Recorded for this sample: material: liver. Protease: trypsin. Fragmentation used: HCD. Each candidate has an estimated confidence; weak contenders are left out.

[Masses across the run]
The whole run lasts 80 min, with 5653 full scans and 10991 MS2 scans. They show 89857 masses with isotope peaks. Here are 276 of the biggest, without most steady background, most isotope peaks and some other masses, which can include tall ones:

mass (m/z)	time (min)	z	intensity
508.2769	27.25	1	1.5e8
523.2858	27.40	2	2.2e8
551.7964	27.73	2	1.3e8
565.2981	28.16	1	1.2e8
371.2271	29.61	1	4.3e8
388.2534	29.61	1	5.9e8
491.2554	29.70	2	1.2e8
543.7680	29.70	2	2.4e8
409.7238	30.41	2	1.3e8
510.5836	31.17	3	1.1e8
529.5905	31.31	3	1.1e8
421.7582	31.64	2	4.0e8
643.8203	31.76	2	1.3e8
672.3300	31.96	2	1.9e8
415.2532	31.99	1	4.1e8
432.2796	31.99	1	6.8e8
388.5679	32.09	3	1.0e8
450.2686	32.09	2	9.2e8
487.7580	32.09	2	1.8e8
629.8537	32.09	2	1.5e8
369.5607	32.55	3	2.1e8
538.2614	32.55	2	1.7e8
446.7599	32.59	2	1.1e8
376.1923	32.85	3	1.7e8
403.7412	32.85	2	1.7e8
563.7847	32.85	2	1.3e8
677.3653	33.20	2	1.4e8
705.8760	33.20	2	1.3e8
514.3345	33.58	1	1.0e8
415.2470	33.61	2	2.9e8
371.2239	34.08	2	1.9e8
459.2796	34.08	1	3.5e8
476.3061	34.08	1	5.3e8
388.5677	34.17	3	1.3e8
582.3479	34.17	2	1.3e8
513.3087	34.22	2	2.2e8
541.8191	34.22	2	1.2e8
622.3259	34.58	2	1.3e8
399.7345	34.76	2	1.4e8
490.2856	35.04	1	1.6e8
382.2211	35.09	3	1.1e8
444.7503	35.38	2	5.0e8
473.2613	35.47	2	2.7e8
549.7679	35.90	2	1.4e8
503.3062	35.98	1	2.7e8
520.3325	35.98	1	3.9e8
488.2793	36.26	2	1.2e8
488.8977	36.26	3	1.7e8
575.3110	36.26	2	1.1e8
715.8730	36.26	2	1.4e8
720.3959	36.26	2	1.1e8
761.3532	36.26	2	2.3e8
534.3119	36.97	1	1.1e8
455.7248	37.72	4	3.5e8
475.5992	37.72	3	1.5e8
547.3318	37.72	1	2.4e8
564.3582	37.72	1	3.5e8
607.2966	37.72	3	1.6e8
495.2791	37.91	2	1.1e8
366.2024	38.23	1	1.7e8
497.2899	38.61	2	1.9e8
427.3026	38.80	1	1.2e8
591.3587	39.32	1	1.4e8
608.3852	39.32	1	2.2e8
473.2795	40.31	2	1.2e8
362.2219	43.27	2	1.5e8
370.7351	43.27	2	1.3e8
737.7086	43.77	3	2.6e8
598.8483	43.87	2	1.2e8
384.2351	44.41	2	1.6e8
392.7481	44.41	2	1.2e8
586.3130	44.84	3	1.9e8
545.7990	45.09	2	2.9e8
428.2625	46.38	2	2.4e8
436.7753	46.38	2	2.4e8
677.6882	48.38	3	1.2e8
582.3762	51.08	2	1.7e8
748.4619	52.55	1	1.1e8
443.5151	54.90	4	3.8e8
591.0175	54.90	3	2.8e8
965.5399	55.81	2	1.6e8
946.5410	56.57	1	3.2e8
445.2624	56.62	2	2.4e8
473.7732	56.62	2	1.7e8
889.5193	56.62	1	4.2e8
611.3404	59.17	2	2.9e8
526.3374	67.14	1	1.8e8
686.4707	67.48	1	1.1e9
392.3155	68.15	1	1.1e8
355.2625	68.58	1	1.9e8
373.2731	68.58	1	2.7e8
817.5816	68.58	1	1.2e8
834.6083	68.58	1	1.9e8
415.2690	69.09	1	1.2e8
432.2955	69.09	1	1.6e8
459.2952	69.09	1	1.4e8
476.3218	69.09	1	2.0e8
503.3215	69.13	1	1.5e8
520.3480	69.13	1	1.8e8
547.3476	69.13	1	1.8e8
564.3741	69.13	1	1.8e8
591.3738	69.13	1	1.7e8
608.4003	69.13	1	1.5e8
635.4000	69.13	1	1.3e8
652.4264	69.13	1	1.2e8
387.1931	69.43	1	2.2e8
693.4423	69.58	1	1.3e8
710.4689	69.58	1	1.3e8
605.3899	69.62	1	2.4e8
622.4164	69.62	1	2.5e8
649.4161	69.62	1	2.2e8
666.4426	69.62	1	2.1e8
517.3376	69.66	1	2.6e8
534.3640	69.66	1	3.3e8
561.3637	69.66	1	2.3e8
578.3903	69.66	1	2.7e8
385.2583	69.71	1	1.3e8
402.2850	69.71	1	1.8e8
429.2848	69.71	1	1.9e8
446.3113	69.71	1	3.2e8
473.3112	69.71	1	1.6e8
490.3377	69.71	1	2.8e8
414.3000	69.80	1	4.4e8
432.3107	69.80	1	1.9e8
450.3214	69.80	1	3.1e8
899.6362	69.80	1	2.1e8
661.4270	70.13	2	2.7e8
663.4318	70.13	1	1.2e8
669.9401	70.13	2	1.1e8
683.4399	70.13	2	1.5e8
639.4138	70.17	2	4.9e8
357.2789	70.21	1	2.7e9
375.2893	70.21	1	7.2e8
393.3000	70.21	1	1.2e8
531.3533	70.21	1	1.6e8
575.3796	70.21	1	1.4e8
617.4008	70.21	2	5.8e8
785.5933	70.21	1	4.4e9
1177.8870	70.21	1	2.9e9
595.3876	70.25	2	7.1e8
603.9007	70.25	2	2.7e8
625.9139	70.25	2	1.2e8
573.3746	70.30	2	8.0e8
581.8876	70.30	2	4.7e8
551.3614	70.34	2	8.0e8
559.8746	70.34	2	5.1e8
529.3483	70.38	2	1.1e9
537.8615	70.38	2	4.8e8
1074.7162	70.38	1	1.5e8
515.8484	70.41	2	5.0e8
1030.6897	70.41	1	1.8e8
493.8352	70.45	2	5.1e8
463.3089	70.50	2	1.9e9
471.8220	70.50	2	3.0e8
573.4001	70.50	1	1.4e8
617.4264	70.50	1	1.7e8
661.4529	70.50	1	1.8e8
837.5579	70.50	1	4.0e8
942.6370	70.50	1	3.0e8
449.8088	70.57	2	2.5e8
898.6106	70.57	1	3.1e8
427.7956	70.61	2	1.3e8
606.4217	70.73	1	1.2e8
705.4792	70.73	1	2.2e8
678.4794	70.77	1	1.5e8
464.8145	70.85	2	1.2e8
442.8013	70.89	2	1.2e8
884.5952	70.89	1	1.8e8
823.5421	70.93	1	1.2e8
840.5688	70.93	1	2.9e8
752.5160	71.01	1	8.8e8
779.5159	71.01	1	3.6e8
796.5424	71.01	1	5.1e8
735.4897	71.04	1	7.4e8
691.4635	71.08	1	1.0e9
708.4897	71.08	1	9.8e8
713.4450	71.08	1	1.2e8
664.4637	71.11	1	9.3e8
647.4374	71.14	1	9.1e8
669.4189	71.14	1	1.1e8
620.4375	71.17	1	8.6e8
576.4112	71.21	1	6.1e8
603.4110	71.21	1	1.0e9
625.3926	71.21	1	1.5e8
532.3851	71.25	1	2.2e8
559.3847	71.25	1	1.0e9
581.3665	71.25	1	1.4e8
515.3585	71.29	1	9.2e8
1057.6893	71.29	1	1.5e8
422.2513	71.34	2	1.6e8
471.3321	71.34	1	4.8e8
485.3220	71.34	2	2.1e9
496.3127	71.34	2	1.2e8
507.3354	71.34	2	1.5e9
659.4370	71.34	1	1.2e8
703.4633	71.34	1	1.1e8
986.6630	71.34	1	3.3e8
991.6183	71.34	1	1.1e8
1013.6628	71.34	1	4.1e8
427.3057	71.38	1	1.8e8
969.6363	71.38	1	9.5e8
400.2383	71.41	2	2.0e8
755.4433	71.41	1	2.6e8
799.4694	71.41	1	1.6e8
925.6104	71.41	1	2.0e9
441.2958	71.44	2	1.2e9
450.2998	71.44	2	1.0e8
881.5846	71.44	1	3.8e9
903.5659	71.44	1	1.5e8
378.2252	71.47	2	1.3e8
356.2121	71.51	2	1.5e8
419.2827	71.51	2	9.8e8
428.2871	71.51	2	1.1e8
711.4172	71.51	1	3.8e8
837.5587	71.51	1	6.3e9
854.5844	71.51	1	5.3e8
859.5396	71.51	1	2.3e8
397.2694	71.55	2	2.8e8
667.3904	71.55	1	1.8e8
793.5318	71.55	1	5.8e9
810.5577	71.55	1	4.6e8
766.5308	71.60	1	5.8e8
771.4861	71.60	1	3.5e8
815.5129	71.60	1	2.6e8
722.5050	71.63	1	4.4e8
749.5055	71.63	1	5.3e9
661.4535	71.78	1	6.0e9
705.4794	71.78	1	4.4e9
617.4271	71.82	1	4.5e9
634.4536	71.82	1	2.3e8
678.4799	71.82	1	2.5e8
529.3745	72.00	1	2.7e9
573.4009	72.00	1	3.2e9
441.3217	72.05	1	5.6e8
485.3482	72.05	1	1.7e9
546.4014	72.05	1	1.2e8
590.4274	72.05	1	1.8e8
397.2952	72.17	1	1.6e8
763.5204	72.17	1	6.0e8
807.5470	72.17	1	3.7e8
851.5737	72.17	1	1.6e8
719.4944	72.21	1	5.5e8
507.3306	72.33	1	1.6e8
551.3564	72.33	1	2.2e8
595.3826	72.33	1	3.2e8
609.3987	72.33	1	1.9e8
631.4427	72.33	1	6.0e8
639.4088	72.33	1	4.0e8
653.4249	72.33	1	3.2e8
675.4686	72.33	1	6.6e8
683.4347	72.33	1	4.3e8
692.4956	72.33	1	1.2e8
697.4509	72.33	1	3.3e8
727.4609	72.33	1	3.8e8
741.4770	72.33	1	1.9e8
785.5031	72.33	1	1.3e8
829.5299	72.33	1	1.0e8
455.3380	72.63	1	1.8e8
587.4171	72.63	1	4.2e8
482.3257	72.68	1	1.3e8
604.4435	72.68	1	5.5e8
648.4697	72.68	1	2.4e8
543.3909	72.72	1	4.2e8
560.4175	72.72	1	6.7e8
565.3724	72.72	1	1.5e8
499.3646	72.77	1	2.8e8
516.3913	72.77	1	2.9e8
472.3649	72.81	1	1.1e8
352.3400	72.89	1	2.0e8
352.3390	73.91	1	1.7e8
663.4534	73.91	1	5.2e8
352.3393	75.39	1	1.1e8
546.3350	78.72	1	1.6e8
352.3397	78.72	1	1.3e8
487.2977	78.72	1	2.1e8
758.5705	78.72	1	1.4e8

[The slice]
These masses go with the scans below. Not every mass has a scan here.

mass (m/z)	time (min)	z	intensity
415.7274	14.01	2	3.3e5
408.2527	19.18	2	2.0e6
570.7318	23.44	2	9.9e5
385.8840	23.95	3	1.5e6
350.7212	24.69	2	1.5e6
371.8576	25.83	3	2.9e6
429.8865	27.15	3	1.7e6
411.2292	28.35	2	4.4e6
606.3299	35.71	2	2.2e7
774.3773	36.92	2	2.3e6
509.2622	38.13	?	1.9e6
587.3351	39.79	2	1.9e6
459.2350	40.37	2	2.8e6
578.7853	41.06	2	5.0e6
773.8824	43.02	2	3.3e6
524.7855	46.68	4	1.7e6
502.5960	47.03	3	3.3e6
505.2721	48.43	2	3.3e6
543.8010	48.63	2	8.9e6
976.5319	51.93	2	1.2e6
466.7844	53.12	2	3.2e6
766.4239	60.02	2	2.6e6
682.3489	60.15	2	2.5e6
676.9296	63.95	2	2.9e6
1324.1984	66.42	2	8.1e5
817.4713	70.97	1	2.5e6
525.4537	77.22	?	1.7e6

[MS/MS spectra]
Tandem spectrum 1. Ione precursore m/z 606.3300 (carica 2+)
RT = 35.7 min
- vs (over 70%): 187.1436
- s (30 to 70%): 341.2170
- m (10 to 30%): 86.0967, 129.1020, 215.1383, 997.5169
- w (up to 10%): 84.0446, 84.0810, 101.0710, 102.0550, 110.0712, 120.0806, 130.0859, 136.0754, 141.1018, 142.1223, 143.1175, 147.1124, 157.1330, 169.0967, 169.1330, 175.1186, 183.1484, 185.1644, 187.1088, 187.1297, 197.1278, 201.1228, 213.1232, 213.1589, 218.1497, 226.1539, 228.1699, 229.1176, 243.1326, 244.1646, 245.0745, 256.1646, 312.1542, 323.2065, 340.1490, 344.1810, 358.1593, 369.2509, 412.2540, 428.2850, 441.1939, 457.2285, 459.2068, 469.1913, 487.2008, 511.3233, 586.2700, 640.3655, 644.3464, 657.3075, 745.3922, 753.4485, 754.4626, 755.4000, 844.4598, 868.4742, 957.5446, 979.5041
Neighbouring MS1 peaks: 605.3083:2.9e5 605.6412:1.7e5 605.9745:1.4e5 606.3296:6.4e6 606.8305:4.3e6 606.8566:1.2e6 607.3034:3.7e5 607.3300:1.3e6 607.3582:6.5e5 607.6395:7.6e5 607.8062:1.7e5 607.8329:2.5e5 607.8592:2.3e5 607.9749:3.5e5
Ion assignments:
84.04 imm. E-H2O
84.08 imm. K-NH3
86.10 imm. L/I
102.06 imm. E
129.10 y_1-H2O+
130.09 y_1-NH3+
141.10 int AP-CO
147.11 y_1+
169.10 int AP
187.14 a_2+
197.13 b_2-H2O+
201.12 int DI-CO
215.14 b_2+
226.15 y_2-H2O+
229.12 int DI
243.13 int IE
244.16 y_2+
245.07 int ED
256.16 y_5++
323.21 y_3-H2O+
340.15 int IED-H2O
341.22 y_3+
344.18 b_3+
358.16 int IED
412.25 y_4+
441.19 b_4-H2O+
457.23 int DIEV
459.21 b_4+
487.20 int EDIE
511.32 y_5+
640.37 y_6+
753.45 y_7+
868.47 y_8+
979.50 y_9-H2O+
997.52 y_9+
Call: TIEDIEVAPPK
Probability correct: 0.99
Competing matches: none close

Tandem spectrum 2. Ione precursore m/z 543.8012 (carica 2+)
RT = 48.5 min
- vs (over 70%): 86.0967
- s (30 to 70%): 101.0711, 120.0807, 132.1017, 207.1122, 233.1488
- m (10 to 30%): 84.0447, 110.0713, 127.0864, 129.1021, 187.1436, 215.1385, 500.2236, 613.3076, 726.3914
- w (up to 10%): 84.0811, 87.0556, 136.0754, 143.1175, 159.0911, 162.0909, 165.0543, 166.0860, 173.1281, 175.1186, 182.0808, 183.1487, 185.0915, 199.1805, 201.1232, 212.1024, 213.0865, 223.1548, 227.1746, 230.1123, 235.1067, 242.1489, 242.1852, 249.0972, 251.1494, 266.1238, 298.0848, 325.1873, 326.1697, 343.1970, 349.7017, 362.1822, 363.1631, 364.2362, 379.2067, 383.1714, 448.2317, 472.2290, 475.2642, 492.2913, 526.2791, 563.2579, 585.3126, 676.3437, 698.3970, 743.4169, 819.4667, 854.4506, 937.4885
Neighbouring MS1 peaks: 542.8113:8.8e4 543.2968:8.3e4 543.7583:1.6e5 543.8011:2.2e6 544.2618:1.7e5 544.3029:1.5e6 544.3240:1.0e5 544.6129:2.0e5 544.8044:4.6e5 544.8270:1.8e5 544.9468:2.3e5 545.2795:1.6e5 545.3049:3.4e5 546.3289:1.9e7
Ion assignments:
84.04 imm. Q-NH3
86.10 imm. L/I
101.07 imm. Q
110.07 imm. H
120.08 imm. F
132.10 y_1+
199.18 int LL-CO
207.11 a_2+
212.10 int QT-H2O
215.14 y_2-H2O+
223.15 int HL-CO
227.17 int LL
230.11 int QT
233.15 y_2+
235.11 b_2+
242.15 int LQ
251.15 int HL
266.12 int QH
343.20 y_3-H2O+
363.16 b_3+
364.24 int HLL
379.21 int QHL
472.23 a_4+
492.29 int QHLL
500.22 b_4+
526.28 int FQHL
585.31 a_5+
613.31 b_5+
698.40 a_6+
726.39 b_6+
854.45 b_7+
937.49 b_8-H2O+
Call: SFQHLLQTL
Probability correct: 0.99
Competing matches: none close

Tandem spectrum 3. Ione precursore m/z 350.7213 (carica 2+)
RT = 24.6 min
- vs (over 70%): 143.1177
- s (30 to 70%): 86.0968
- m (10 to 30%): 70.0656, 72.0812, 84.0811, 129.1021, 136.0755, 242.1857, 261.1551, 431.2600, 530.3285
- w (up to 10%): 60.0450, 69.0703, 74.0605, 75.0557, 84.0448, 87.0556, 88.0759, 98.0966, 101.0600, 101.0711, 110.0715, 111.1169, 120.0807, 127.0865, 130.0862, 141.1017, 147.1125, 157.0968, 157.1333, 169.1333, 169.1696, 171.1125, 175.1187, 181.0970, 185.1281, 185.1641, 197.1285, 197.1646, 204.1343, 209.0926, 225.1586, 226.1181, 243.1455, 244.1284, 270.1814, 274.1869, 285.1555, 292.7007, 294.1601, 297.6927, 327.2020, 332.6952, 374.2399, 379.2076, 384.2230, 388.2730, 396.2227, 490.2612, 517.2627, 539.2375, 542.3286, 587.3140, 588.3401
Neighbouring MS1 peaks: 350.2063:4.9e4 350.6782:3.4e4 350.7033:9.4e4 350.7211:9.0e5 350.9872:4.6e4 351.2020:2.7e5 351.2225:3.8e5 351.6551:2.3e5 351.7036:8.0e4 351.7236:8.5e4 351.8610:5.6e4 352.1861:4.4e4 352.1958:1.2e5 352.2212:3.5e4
Ion assignments:
72.08 imm. V
84.08 imm. K-NH3
86.10 imm. L/I
129.10 a_2+
130.09 y_1-NH3+
147.11 y_1+
157.10 b_2+
204.13 y_2+
242.19 a_3+
243.15 y_3-H2O+
244.13 y_3-NH3+
261.16 y_3+
270.18 b_3+
285.16 int GLGG
327.20 b_4+
374.24 y_4+
431.26 y_5+
Call: VGLGLGGK
Probability correct: 0.99
Competing matches: none close

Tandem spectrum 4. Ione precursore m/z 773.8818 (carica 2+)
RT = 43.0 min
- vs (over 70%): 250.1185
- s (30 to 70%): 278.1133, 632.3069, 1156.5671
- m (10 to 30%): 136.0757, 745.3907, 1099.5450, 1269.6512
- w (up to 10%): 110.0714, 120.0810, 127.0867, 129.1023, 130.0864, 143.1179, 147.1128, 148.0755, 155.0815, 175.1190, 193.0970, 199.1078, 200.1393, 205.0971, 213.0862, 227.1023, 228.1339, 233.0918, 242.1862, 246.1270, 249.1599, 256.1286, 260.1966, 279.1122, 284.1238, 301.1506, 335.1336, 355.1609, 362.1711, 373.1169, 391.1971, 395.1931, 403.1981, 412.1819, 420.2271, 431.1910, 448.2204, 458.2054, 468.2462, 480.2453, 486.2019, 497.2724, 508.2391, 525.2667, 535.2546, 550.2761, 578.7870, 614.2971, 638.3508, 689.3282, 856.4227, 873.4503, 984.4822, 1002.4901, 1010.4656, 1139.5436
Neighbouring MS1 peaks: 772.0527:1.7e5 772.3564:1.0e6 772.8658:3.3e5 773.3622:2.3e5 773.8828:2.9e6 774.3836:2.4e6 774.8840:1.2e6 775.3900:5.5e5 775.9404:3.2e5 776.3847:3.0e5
Ion assignments:
127.09 int GP-CO
129.10 y_1-H2O+
130.09 y_1-NH3+
136.08 imm. Y
147.11 y_1+
155.08 int GP
199.11 int PE-CO
213.09 int PD
227.10 int PE
242.19 y_2-H2O+
250.12 a_2+
260.20 y_2+
278.11 b_2+
284.12 int GPE
355.16 int PEQ
373.12 int PDC(cam)
391.20 b_3+
403.20 y_3-NH3+
412.18 int GPEQ
420.23 y_3+
448.22 b_4+
468.25 int PEQL
486.20 int LPDC(cam)
535.25 y_4+
550.28 y_9++
578.79 y_10++
614.30 y_5-H2O+
632.31 y_5+
745.39 y_6+
856.42 y_7-NH3+
873.45 y_7+
984.48 y_8-H2O+
1002.49 y_8+
1099.55 y_9+
1139.54 y_10-NH3+
1156.57 y_10+
1269.65 y_11+
Call: (cam)-GYLGPEQLPDC(cam)LK
Probability correct: 0.70
Competing matches: none close

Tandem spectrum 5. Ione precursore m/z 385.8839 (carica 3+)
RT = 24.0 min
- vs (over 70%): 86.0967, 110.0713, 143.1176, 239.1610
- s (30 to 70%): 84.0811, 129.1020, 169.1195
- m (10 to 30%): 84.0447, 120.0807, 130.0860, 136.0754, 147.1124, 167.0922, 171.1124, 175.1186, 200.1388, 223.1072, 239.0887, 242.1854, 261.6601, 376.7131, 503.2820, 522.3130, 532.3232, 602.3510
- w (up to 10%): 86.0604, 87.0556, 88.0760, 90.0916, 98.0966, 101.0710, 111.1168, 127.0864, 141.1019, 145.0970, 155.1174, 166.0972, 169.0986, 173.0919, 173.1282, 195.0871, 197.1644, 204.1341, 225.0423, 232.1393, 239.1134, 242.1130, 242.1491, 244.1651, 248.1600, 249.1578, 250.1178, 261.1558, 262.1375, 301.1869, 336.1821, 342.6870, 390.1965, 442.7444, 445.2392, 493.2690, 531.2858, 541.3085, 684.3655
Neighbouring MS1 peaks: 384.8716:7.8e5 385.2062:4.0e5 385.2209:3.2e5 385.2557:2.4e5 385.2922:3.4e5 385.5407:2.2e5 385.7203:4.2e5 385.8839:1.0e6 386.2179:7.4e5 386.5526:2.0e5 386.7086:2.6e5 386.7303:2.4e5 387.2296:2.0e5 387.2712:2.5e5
Ion assignments:
84.04 imm. E-H2O
84.08 imm. K-NH3
86.10 imm. L/I
110.07 imm. H
129.10 y_1-H2O+
130.09 y_1-NH3+
143.12 a_2+
147.11 y_1+
171.11 b_2+
244.17 a_3+
248.16 y_2+
342.69 y_6++
442.74 y_8++
493.27 y_9++
684.37 y_6+
Call: VATSIHEAVTK
Probability correct: 0.70
Competing matches: none close

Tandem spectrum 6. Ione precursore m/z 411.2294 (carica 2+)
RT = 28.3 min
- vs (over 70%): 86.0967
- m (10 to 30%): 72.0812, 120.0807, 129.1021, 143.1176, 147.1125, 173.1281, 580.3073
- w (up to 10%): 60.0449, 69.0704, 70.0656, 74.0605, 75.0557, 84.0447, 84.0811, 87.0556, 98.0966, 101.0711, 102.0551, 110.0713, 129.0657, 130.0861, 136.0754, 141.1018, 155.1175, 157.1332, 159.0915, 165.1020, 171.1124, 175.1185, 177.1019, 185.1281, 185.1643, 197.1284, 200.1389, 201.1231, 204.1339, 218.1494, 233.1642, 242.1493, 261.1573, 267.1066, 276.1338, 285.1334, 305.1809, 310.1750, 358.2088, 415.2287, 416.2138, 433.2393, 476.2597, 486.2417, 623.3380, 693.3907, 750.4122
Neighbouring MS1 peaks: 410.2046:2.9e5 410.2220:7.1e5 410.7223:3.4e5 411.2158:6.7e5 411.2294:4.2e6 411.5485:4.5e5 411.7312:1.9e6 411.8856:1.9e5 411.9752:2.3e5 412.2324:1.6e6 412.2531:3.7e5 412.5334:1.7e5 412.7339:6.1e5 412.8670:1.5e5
Ion assignments:
60.04 imm. S
84.04 imm. Q-NH3
84.08 imm. K-NH3
86.10 imm. L/I
101.07 a_2+
120.08 imm. F
129.07 b_2+
129.10 y_1-H2O+
130.09 y_1-NH3+
143.12 int GI-CO
147.11 y_1+
171.11 int GI
200.14 y_2-H2O+
201.12 y_2-NH3+
218.15 y_2+
233.16 int IF-CO
242.15 b_3+
261.16 int IF
276.13 int FQ
305.18 y_3+
415.23 y_4-H2O+
416.21 y_4-NH3+
433.24 y_4+
580.31 y_5+
693.39 y_6+
750.41 y_7+
Call: AGIFQSAK
Probability correct: 0.99
Competing matches: none close

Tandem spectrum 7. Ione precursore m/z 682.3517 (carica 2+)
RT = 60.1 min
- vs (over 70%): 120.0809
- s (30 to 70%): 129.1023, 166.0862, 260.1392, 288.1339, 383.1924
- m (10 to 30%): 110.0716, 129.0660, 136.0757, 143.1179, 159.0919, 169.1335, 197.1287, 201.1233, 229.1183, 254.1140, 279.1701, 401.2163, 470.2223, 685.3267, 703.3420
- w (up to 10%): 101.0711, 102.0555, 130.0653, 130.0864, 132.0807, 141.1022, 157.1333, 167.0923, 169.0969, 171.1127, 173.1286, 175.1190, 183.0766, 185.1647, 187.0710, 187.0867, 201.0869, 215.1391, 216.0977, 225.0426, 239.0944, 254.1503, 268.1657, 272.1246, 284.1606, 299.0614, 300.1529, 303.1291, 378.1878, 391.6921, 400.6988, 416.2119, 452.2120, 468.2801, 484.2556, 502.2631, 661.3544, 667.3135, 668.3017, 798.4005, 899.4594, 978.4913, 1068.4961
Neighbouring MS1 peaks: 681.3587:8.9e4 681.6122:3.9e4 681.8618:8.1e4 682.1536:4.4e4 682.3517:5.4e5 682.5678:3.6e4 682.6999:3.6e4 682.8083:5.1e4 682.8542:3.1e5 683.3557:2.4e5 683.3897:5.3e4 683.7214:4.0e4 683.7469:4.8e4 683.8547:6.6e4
Ion assignments:
120.08 imm. F
143.12 int VA-CO
159.09 imm. W
166.09 y_1+
169.13 int PV-CO
171.11 int VA
187.07 int AD
197.13 int PV
201.12 int DL-CO
215.14 int IT
216.10 int TN
229.12 int DL
260.14 a_2+
268.17 int PVA
279.17 y_2+
284.16 int SPV
288.13 b_2+
300.15 int ADL
303.13 int TNS
383.19 int PVAD
401.22 b_3+
416.21 int ITNS
484.26 b_4-H2O+
502.26 b_4+
661.35 y_6+
685.33 b_6-H2O+
703.34 b_6+
899.46 b_8+
1068.50 b_10-NH3+
Call: TWITNSPVADLF
Probability correct: 0.99
Competing matches: none close

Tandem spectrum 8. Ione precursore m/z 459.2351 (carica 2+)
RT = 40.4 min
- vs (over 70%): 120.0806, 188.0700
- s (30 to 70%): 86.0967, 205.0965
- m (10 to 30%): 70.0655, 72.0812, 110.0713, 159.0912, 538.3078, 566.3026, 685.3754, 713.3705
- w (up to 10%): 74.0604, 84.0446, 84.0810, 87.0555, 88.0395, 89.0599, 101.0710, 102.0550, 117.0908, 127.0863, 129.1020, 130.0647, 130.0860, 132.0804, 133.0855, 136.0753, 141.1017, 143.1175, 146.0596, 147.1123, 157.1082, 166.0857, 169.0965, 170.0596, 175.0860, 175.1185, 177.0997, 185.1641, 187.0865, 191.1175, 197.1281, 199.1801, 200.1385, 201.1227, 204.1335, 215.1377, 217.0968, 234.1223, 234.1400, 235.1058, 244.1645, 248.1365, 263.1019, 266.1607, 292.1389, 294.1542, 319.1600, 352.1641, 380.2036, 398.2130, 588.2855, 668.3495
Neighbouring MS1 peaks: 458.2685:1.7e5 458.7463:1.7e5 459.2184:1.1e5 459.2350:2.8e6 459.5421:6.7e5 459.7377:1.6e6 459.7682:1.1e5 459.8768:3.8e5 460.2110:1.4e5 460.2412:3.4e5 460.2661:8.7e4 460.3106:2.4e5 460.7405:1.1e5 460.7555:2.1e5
Ion assignments:
70.07 imm. P
120.08 imm. F
141.10 int PA-CO
159.09 imm. W
169.10 int PA
187.09 y_1-H2O+
205.10 y_1+
248.14 b_5++
294.15 b_3-NH3+
352.16 y_2+
380.20 b_4-H2O+
398.21 b_4+
538.31 a_6+
566.30 b_6+
685.38 a_7+
713.37 b_7+
Call: RGPSPAFW
Probability correct: 0.95
Competing matches: none close

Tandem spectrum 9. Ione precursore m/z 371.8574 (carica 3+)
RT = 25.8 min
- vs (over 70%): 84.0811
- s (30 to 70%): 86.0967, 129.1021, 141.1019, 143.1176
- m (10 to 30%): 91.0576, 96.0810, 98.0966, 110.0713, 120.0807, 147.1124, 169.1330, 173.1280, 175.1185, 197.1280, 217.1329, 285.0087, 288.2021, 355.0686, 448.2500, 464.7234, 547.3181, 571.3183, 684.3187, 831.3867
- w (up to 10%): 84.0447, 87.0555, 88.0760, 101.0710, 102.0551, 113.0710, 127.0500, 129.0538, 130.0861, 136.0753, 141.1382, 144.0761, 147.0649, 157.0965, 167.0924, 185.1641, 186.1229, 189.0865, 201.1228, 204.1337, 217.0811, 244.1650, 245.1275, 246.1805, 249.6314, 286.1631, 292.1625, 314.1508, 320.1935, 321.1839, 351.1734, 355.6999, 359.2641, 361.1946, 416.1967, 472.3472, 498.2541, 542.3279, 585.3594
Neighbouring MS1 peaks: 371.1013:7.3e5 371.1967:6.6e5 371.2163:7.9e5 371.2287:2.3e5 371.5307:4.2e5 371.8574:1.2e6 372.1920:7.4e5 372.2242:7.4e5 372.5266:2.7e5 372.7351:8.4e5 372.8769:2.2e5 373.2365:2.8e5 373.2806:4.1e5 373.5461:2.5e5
Ion assignments: no assignments
Call: none found

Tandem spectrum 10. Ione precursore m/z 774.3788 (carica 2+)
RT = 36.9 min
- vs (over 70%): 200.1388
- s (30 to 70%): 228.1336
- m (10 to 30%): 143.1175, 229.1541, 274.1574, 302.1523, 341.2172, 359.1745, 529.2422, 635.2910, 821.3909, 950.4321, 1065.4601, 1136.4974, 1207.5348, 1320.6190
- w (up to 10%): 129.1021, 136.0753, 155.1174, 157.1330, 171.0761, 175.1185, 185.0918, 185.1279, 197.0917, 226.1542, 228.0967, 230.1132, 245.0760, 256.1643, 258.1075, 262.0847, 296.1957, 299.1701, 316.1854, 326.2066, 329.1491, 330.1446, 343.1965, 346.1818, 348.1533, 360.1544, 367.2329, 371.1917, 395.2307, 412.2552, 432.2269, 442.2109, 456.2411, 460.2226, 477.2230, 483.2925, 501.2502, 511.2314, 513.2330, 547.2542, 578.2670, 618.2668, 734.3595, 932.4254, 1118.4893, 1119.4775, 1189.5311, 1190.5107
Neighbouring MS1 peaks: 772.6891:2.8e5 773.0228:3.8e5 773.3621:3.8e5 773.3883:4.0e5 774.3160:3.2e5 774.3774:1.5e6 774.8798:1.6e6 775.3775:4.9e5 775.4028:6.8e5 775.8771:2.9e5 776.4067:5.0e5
Ion assignments:
157.13 int LA-CO
175.12 y_1+
185.13 int LA
200.14 a_2+
228.13 b_2+
245.08 int DE
256.16 int LAA
258.11 int AAD
341.22 b_3+
346.18 y_3+
371.19 int LAAD
412.26 b_4+
477.22 y_4+
483.29 b_5+
578.27 y_5+
618.27 y_6-NH3+
635.29 y_6+
734.36 y_7+
821.39 y_8+
932.43 y_9-H2O+
950.43 y_9+
1065.46 y_10+
1118.49 y_11-H2O+
1119.48 y_11-NH3+
1136.50 y_11+
1189.53 y_12-H2O+
1190.51 y_12-NH3+
1207.53 y_12+
1320.62 y_13+
Call: (cam)-GILAADESVGTMGNR
Probability correct: 0.70
Competing matches: none close

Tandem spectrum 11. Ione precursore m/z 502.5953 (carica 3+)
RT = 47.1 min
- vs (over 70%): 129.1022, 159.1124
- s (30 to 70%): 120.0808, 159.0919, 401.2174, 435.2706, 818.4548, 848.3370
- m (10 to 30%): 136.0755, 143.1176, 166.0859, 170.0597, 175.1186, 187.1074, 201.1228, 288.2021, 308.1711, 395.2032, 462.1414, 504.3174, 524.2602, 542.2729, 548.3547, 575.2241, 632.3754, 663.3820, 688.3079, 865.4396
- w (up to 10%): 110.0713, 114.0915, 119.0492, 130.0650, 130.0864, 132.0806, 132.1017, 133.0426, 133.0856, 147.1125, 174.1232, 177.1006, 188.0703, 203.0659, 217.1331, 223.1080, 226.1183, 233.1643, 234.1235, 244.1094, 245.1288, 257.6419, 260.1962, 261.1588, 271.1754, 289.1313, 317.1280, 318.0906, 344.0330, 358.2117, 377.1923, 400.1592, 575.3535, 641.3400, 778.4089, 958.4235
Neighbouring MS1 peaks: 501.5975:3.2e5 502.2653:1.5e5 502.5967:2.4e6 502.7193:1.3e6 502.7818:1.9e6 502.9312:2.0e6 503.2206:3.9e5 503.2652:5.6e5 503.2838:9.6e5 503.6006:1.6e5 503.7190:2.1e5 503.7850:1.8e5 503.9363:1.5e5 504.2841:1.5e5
Ion assignments:
110.07 imm. H
120.08 imm. F
143.12 a_1+
175.12 y_1+
271.18 y_2-NH3+
288.20 y_2+
308.17 b_2+
318.09 int SDD
377.19 b_3-H2O+
395.20 b_3+
435.27 y_3+
524.26 b_4-H2O+
542.27 b_4+
548.35 y_4+
641.34 b_5+
663.38 y_5+
778.41 y_6+
865.44 y_7+
958.42 b_8+
Call: (cam)-LHSFVSDDIFLR
Probability correct: 0.65
Competing matches: LH(cam)SFVSDDIFLR - 0.10
The fragments leave the site open.

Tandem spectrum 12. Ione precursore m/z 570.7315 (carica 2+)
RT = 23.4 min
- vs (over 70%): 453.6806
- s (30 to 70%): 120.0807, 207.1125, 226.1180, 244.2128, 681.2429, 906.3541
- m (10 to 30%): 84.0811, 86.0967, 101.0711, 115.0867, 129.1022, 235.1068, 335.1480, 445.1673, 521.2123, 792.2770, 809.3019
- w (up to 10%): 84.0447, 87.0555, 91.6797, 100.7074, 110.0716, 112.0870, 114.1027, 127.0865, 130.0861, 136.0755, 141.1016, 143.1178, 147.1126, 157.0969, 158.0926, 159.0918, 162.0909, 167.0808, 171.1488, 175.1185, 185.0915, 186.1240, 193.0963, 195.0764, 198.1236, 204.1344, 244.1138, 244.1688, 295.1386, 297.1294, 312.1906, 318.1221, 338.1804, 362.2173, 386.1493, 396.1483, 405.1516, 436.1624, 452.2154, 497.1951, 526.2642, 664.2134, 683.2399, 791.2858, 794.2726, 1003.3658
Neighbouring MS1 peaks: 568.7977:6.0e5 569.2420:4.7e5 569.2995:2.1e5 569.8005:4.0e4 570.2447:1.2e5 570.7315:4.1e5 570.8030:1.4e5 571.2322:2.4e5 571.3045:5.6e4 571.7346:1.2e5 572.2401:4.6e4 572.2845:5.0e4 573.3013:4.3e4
Ion assignments:
84.04 imm. E-H2O
101.07 imm. Q
112.09 imm. R-NH3
120.08 imm. F
157.10 int SP-CO
158.09 y_1-NH3+
167.08 int SP-H2O
175.12 y_1+
185.09 int SP
198.12 int PQ-CO
207.11 a_2+
226.12 int PQ
235.11 b_2+
318.12 y_2-NH3+
335.15 y_2+
386.15 int PQC(cam)
396.15 y_6-H2O++
405.15 y_6++
445.17 y_7-NH3++
453.68 y_7++
497.20 y_8++
521.21 y_4+
664.21 y_5-NH3+
681.24 y_5+
791.29 y_6-H2O+
792.28 y_6-NH3+
809.30 y_6+
906.35 y_7+
Call: FSPQC(cam)GEC(cam)R
Probability correct: 0.99
Competing matches: none close

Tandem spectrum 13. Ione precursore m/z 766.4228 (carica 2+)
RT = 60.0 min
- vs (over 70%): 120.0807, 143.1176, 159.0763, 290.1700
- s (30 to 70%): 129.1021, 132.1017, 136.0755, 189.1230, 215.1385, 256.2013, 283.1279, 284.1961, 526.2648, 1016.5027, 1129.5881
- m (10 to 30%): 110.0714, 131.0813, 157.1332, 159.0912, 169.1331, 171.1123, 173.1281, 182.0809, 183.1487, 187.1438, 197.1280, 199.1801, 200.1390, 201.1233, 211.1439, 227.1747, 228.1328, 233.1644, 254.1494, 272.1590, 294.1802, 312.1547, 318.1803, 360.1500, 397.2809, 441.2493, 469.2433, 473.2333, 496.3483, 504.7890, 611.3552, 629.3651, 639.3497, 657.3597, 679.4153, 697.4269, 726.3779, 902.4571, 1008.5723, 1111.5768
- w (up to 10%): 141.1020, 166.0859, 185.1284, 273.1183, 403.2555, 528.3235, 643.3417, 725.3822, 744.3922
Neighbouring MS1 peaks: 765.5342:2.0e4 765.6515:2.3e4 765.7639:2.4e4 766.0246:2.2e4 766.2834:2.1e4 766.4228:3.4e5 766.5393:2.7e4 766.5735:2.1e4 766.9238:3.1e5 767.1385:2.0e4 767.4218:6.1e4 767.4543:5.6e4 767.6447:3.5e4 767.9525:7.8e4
Ion assignments:
120.08 imm. F
132.10 y_1+
171.11 y_2-H2O+
189.12 y_2+
272.16 y_3-H2O+
273.12 int TGN
290.17 y_3+
318.18 int LFG
360.15 int STGN
403.26 y_4+
469.24 b_4-H2O+
526.26 b_5-H2O+
629.37 a_6+
639.35 b_6-H2O+
657.36 b_6+
726.38 b_7-H2O+
744.39 b_7+
902.46 b_9+
1016.50 b_10+
1111.58 b_11-H2O+
1129.59 b_11+
Call: EPLFGISTGNIITGL
Probability correct: 0.50
Competing matches: EPLFGISTGNLITGL - 0.50
Leucine and isoleucine cannot be told apart here.

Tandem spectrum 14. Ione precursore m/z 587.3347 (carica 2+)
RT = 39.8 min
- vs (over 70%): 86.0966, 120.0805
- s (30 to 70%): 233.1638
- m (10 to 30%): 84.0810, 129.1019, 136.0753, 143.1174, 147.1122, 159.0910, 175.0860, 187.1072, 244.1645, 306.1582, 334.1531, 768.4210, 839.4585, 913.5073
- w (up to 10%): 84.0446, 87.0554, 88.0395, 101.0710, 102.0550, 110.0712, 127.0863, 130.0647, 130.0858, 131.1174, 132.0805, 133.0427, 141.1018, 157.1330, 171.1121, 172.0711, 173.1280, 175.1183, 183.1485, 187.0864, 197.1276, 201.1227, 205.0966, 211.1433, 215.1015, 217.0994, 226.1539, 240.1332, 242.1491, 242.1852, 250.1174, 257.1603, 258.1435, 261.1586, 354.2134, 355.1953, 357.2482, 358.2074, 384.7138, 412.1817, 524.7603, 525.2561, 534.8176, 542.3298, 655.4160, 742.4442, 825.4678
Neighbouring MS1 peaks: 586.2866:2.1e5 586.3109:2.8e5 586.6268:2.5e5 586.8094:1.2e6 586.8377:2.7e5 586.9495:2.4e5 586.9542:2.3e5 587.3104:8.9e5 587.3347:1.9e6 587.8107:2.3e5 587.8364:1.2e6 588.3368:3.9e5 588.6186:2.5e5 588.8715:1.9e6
Ion assignments:
84.04 imm. Q-NH3
84.08 imm. K-NH3
86.10 imm. L/I
87.06 imm. N
101.07 imm. Q
120.08 imm. F
129.10 y_1-H2O+
130.09 y_1-NH3+
143.12 int LG-CO
147.11 y_1+
171.11 int LG
172.07 int GN
173.13 int SL-CO
201.12 int SL
226.15 y_2-H2O+
233.16 a_2+
240.13 int SLG-H2O
242.15 int LQ
244.16 y_2+
258.14 int SLG
261.16 b_2+
354.21 y_3-H2O+
355.20 y_3-NH3+
542.33 y_5+
655.42 y_6+
742.44 y_7+
839.46 y_8-NH3+
913.51 y_9+
Call: FLGNSLGLQPK
Probability correct: 0.99
Competing matches: none close

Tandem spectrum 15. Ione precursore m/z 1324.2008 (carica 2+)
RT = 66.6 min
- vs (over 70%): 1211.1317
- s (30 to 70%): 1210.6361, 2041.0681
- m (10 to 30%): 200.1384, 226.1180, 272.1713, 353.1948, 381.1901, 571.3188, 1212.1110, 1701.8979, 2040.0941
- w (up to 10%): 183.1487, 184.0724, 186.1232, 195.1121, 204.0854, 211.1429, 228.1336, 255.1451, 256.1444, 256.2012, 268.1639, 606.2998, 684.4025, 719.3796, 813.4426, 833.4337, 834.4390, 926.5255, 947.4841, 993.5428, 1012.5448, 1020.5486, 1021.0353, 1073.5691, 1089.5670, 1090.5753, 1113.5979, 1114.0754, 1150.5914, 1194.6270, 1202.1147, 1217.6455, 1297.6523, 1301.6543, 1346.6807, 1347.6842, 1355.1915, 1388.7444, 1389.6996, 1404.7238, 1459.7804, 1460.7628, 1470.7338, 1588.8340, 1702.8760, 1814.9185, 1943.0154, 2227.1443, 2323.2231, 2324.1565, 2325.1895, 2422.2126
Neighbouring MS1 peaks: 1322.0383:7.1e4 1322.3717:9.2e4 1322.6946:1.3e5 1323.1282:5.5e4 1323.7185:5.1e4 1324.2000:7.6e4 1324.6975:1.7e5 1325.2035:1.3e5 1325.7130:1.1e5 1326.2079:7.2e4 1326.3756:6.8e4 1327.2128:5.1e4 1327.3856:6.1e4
Ion assignments:
200.14 a_2+
228.13 b_2+
255.15 y_2-NH3+
272.17 y_2+
381.19 int PPW
571.32 y_5+
606.30 int PPWPQ
684.40 y_6+
813.44 y_7+
833.43 b_7+
926.53 y_8+
1020.55 y_17++
1113.60 y_18++
1202.11 y_20-NH3++
1210.64 y_20++
1211.13 y_20++ isotope
1217.65 y_10+
1346.68 y_11+
1347.68 y_11+ isotope
1459.78 y_12+
1701.90 y_14+
1943.02 y_16+
2040.09 y_17+
2323.22 y_19+
Call: (cam)-GLPPWPQLNQLEQYLEIGLEPR
Probability correct: 0.75
Competing matches: none close

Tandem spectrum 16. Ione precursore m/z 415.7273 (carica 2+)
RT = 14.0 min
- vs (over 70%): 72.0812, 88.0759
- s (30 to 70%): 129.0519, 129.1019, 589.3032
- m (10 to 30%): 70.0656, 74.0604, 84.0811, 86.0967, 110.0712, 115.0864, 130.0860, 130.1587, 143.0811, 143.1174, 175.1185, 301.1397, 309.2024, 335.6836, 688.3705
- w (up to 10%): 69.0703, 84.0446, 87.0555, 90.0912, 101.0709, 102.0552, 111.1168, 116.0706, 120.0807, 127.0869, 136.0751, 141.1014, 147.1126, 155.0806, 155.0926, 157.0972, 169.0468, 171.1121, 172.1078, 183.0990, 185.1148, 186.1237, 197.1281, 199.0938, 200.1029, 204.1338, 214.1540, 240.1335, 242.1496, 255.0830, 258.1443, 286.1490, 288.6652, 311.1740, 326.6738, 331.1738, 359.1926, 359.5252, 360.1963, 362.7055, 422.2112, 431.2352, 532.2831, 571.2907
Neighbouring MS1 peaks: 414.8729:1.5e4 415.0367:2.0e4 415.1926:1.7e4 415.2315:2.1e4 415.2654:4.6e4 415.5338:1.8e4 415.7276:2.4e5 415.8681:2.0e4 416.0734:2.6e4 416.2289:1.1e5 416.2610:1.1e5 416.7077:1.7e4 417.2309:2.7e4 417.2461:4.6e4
Ion assignments:
72.08 imm. V
74.06 imm. T
84.04 imm. Q-NH3
101.07 imm. Q
115.09 a_2+
143.08 b_2+
175.12 y_1+
214.15 a_3+
240.13 int VGT-H2O
242.15 b_3+
258.14 int VGT
286.15 y_2-NH3+
335.68 y_7-H2O++
360.20 y_3+
431.24 y_4+
532.28 y_5+
571.29 y_6-H2O+
589.30 y_6+
688.37 y_7+
Call: AAVGTAGQR
Probability correct: 0.99
Competing matches: none close

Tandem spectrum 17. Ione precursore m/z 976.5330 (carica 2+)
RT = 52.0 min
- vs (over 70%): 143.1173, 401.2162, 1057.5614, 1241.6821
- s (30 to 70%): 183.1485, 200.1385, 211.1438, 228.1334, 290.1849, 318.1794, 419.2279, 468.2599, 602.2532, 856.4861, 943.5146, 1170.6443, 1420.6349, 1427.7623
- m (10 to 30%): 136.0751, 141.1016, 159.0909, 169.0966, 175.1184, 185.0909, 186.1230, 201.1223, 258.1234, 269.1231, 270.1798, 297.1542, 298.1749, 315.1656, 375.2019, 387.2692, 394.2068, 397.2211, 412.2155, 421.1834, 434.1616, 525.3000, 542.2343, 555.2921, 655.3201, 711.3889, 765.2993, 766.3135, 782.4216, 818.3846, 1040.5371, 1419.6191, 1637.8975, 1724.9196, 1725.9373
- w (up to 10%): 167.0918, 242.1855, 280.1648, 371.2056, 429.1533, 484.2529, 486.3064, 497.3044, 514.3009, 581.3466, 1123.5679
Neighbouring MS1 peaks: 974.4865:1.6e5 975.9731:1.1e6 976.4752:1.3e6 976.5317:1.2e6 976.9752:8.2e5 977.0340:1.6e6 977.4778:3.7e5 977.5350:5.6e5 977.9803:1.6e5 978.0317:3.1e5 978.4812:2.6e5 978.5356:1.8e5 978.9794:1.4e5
Ion assignments:
141.10 int PA-CO
159.09 imm. W
169.10 int PA
175.12 y_1+
183.15 int PI-CO
185.09 int SP
200.14 a_2+
201.12 int LS
211.14 int PI
228.13 b_2+
258.12 int WA
280.16 int LSP-H2O
297.15 b_3-H2O+
298.17 int LSP
315.17 b_3+
371.21 int IWA
387.27 y_3+
394.21 b_4-H2O+
397.22 int PIW
412.22 b_4+
468.26 int PIWA
484.25 int SPIW
497.30 a_5+
525.30 b_5+
581.35 int PIWAI
782.42 b_7+
856.49 y_8+
943.51 y_9+
1040.54 y_10-NH3+
1057.56 y_10+
1170.64 y_11+
1241.68 y_12+
1427.76 y_13+
1637.90 y_15+
1724.92 y_16+
1725.94 y_16+ isotope
Call: (cam)-GLSPIWAINSPATAEVIR
Probability correct: 0.70
Competing matches: none close

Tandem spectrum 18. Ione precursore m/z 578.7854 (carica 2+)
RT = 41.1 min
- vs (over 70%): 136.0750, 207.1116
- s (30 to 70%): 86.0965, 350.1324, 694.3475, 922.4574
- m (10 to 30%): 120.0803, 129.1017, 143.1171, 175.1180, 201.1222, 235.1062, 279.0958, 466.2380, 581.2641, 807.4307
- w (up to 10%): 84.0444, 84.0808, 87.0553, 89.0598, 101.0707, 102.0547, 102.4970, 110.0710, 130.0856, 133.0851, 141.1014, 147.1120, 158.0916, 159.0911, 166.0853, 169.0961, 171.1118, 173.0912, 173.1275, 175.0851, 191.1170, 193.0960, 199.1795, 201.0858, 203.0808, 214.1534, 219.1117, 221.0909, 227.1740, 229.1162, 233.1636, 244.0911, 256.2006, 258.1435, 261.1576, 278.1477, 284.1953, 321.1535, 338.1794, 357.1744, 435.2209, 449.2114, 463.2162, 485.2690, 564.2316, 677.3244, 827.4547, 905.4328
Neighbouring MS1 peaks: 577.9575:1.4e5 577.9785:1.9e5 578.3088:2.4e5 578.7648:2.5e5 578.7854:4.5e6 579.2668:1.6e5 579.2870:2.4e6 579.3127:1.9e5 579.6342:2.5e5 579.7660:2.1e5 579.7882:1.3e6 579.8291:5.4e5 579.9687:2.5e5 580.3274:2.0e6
Ion assignments:
84.04 imm. Q-NH3
86.10 imm. L/I
101.07 imm. Q
136.08 imm. Y
158.09 y_1-NH3+
175.12 y_1+
199.18 int IL-CO
201.12 int DI-CO
207.11 a_2+
227.17 int IL
229.12 int DI
235.11 b_2+
244.09 int DQ
279.10 int YD
321.15 y_2-NH3+
338.18 y_2+
350.13 b_3+
357.17 int LDQ
435.22 a_4+
449.21 y_3-NH3+
463.22 b_4+
466.24 y_3+
581.26 y_4+
677.32 y_5-NH3+
694.35 y_5+
807.43 y_6+
905.43 y_7-NH3+
922.46 y_7+
Call: AYDILDQYR
Probability correct: 0.99
Competing matches: none close

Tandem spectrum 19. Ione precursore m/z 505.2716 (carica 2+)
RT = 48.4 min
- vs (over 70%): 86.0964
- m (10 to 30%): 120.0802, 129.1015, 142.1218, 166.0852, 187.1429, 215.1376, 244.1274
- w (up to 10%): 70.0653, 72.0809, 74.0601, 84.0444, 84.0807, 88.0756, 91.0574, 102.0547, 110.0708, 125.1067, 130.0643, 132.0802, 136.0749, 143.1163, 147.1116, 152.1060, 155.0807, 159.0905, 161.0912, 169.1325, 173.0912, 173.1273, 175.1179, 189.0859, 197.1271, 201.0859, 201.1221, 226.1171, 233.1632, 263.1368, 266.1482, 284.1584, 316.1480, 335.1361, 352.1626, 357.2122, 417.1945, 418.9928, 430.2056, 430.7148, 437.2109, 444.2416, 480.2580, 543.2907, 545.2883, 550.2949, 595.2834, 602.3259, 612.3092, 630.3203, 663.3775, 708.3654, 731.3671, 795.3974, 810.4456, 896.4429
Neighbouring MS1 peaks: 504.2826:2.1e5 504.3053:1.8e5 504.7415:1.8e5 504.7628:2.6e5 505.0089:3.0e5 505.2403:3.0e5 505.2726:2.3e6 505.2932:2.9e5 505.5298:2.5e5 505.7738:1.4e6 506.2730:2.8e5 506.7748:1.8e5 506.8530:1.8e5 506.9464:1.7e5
Ion assignments:
74.06 imm. T
84.08 imm. K-NH3
86.10 imm. L/I
120.08 imm. F
159.09 imm. W
161.09 int TS-CO
166.09 y_1+
173.13 int SI-CO
187.14 a_2+
189.09 int TS
197.13 b_2-H2O+
201.12 int SI
215.14 b_2+
244.13 int DK
284.16 b_3-H2O+
316.15 int SID
352.16 y_2+
357.21 int IDK
417.19 int TSID
430.21 int DKW
444.24 int SIDK
480.26 y_3+
543.29 int IDKW
595.28 y_4+
708.37 y_5+
795.40 y_6+
896.44 y_7+
Call: LTSIDKWF
Probability correct: 0.98
Competing matches: none close

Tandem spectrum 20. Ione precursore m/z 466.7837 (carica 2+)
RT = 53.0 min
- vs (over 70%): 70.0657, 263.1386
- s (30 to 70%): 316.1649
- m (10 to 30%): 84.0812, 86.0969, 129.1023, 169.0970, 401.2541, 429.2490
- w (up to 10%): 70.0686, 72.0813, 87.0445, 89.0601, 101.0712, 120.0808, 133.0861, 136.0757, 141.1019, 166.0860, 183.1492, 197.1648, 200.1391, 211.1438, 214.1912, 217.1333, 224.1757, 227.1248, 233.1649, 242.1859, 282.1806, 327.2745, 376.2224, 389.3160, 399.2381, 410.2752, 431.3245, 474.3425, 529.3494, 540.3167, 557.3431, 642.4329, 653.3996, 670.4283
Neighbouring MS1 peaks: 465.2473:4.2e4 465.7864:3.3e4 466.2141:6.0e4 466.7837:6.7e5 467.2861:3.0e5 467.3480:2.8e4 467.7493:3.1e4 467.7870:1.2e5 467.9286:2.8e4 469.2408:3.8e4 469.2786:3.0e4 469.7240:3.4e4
Ion assignments:
70.07 imm. P
84.08 imm. K-NH3
86.10 imm. L/I
120.08 imm. F
141.10 int PA-CO
166.09 y_1+
169.10 int PA
183.15 int IP-CO
211.14 int IP
214.19 a_2+
224.18 b_2-H2O+
242.19 b_2+
263.14 y_2+
282.18 int IPA
316.16 int PAF
376.22 y_3+
410.28 b_4+
429.25 int IPAF
529.35 a_5+
540.32 b_5-NH3+
557.34 b_5+
642.43 a_6+
653.40 b_6-NH3+
670.43 b_6+
Call: KIPAFLPF
Probability correct: 0.98
Competing matches: none close

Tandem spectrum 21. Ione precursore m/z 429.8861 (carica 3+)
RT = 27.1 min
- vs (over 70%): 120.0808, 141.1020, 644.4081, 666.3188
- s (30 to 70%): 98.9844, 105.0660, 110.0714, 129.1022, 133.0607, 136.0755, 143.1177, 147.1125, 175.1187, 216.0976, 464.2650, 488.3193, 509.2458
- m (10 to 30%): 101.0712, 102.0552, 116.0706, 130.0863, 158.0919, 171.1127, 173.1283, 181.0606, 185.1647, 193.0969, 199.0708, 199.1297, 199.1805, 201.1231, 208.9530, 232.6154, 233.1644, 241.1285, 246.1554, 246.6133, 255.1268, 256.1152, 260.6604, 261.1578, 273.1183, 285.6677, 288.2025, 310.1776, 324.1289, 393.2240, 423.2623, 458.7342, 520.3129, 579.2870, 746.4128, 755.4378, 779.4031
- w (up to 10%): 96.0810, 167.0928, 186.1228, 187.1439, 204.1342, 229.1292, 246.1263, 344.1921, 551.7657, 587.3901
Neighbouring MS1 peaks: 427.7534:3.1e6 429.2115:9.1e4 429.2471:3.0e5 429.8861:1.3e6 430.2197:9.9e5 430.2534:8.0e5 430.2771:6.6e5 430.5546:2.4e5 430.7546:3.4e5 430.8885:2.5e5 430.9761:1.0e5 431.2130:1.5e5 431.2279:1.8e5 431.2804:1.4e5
Ion assignments:
102.06 imm. E
110.07 imm. H
120.08 imm. F
158.09 y_1-NH3+
175.12 y_1+
186.12 b_1+
229.13 y_2-NH3+
246.16 y_2+
246.61 b_4-NH3++
255.13 b_4++
324.13 int GEH
344.19 a_3+
393.22 y_3+
458.73 y_8++
464.27 y_4+
509.25 b_4+
551.77 y_10++
579.29 y_5+
666.32 y_6+
779.40 y_7+
Call: (cam)-KGEHLSDAFAR
Probability correct: 0.60
Competing matches: KGE(cam)HLSDAFAR - 0.10; KGEH(cam)LSDAFAR - 0.05
The fragments leave the site open.

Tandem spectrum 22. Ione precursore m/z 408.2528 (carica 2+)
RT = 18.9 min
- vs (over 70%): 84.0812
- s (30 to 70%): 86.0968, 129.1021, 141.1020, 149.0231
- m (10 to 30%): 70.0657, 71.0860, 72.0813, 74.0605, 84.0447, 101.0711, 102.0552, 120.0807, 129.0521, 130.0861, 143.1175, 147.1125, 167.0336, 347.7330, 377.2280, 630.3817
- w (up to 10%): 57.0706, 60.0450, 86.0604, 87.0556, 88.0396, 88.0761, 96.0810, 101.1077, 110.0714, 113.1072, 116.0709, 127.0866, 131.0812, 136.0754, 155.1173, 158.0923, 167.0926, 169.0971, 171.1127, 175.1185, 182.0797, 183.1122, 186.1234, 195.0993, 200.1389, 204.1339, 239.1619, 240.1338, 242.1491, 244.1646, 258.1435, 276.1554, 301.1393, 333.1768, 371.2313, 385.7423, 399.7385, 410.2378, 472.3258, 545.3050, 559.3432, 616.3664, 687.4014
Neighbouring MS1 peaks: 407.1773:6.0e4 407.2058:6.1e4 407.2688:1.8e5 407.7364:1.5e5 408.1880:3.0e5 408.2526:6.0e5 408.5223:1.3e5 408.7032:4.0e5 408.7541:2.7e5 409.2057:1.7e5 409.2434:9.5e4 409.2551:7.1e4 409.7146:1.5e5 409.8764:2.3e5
Ion assignments:
84.04 imm. E-H2O
84.08 imm. K-NH3
86.10 imm. L/I
101.11 imm. K
102.06 imm. E
129.10 y_1-H2O+
130.09 y_1-NH3+
147.11 y_1+
186.12 b_1+
240.13 b_2-NH3+
242.15 int AGL
258.14 y_2-H2O+
276.16 y_2+
371.23 y_3-H2O+
399.74 p-NH3++
410.24 b_4-NH3+
559.34 y_5+
630.38 y_6+
Call: (cam)-KAGLLEK
Probability correct: 0.50
Competing matches: none close

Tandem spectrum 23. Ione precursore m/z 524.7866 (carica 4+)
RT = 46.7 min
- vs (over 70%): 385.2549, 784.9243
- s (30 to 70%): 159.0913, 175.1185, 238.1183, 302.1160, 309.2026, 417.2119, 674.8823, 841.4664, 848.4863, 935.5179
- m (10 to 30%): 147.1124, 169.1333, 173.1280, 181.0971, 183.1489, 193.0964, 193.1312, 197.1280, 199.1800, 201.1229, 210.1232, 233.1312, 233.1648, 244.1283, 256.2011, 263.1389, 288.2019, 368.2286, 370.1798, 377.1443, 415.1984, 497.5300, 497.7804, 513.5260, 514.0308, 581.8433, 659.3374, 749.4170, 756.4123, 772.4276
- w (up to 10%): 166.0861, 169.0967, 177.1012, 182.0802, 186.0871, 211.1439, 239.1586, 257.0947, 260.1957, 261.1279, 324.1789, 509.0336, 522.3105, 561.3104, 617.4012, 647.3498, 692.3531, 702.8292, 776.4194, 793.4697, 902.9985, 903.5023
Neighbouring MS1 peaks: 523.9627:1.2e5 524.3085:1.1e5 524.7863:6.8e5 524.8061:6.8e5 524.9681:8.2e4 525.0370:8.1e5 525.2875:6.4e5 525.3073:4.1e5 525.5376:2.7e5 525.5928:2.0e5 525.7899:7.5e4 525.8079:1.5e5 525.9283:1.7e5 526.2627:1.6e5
Ion assignments:
159.09 imm. W
175.12 y_1+
183.15 int PI-CO
193.13 y_3++
211.14 int PI
233.13 int M(ox)I-CO
238.12 b_2-CH4SO+
261.13 int M(ox)I
288.20 y_2+
302.12 b_2+
368.23 y_3-NH3+
385.25 y_3+
415.20 b_3+
522.31 y_4+
561.31 y_14+++
581.84 y_10++
674.88 y_11++
756.41 y_12++
784.92 y_13++
793.47 y_7+
841.47 y_14++
Call: (cam)-PM(ox)ILGYWNVRGLTHPIR
Probability correct: 0.70
Competing matches: (cam)-P(ox)MILGYWNVRGLTHPIR - 0.20
The fragments leave the site open.

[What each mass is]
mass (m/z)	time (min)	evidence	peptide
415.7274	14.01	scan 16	AAVGTAGQR
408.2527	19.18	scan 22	(cam)-KAGLLEK (only a guess)
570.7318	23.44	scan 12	FSPQC(cam)GEC(cam)R
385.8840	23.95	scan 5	VATSIHEAVTK (uncertain)
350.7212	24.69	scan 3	VGLGLGGK
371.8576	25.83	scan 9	unknown
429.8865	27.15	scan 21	(cam)-KGEHLSDAFAR (uncertain)
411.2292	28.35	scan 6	AGIFQSAK
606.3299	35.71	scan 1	TIEDIEVAPPK
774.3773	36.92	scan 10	(cam)-GILAADESVGTMGNR (uncertain)
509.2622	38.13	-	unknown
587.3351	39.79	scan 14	FLGNSLGLQPK
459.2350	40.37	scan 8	RGPSPAFW
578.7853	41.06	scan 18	AYDILDQYR
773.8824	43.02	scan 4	(cam)-GYLGPEQLPDC(cam)LK (uncertain)
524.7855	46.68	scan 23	(cam)-PM(ox)ILGYWNVRGLTHPIR (site uncertain)
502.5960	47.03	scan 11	(cam)-LHSFVSDDIFLR (uncertain)
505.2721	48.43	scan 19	LTSIDKWF
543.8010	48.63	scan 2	SFQHLLQTL
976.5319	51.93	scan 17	(cam)-GLSPIWAINSPATAEVIR (uncertain)
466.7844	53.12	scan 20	KIPAFLPF
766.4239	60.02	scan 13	EPLFGISTGNIITGL (I or L uncertain)
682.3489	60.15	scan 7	TWITNSPVADLF
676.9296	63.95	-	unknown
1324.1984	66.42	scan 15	(cam)-GLPPWPQLNQLEQYLEIGLEPR (uncertain)
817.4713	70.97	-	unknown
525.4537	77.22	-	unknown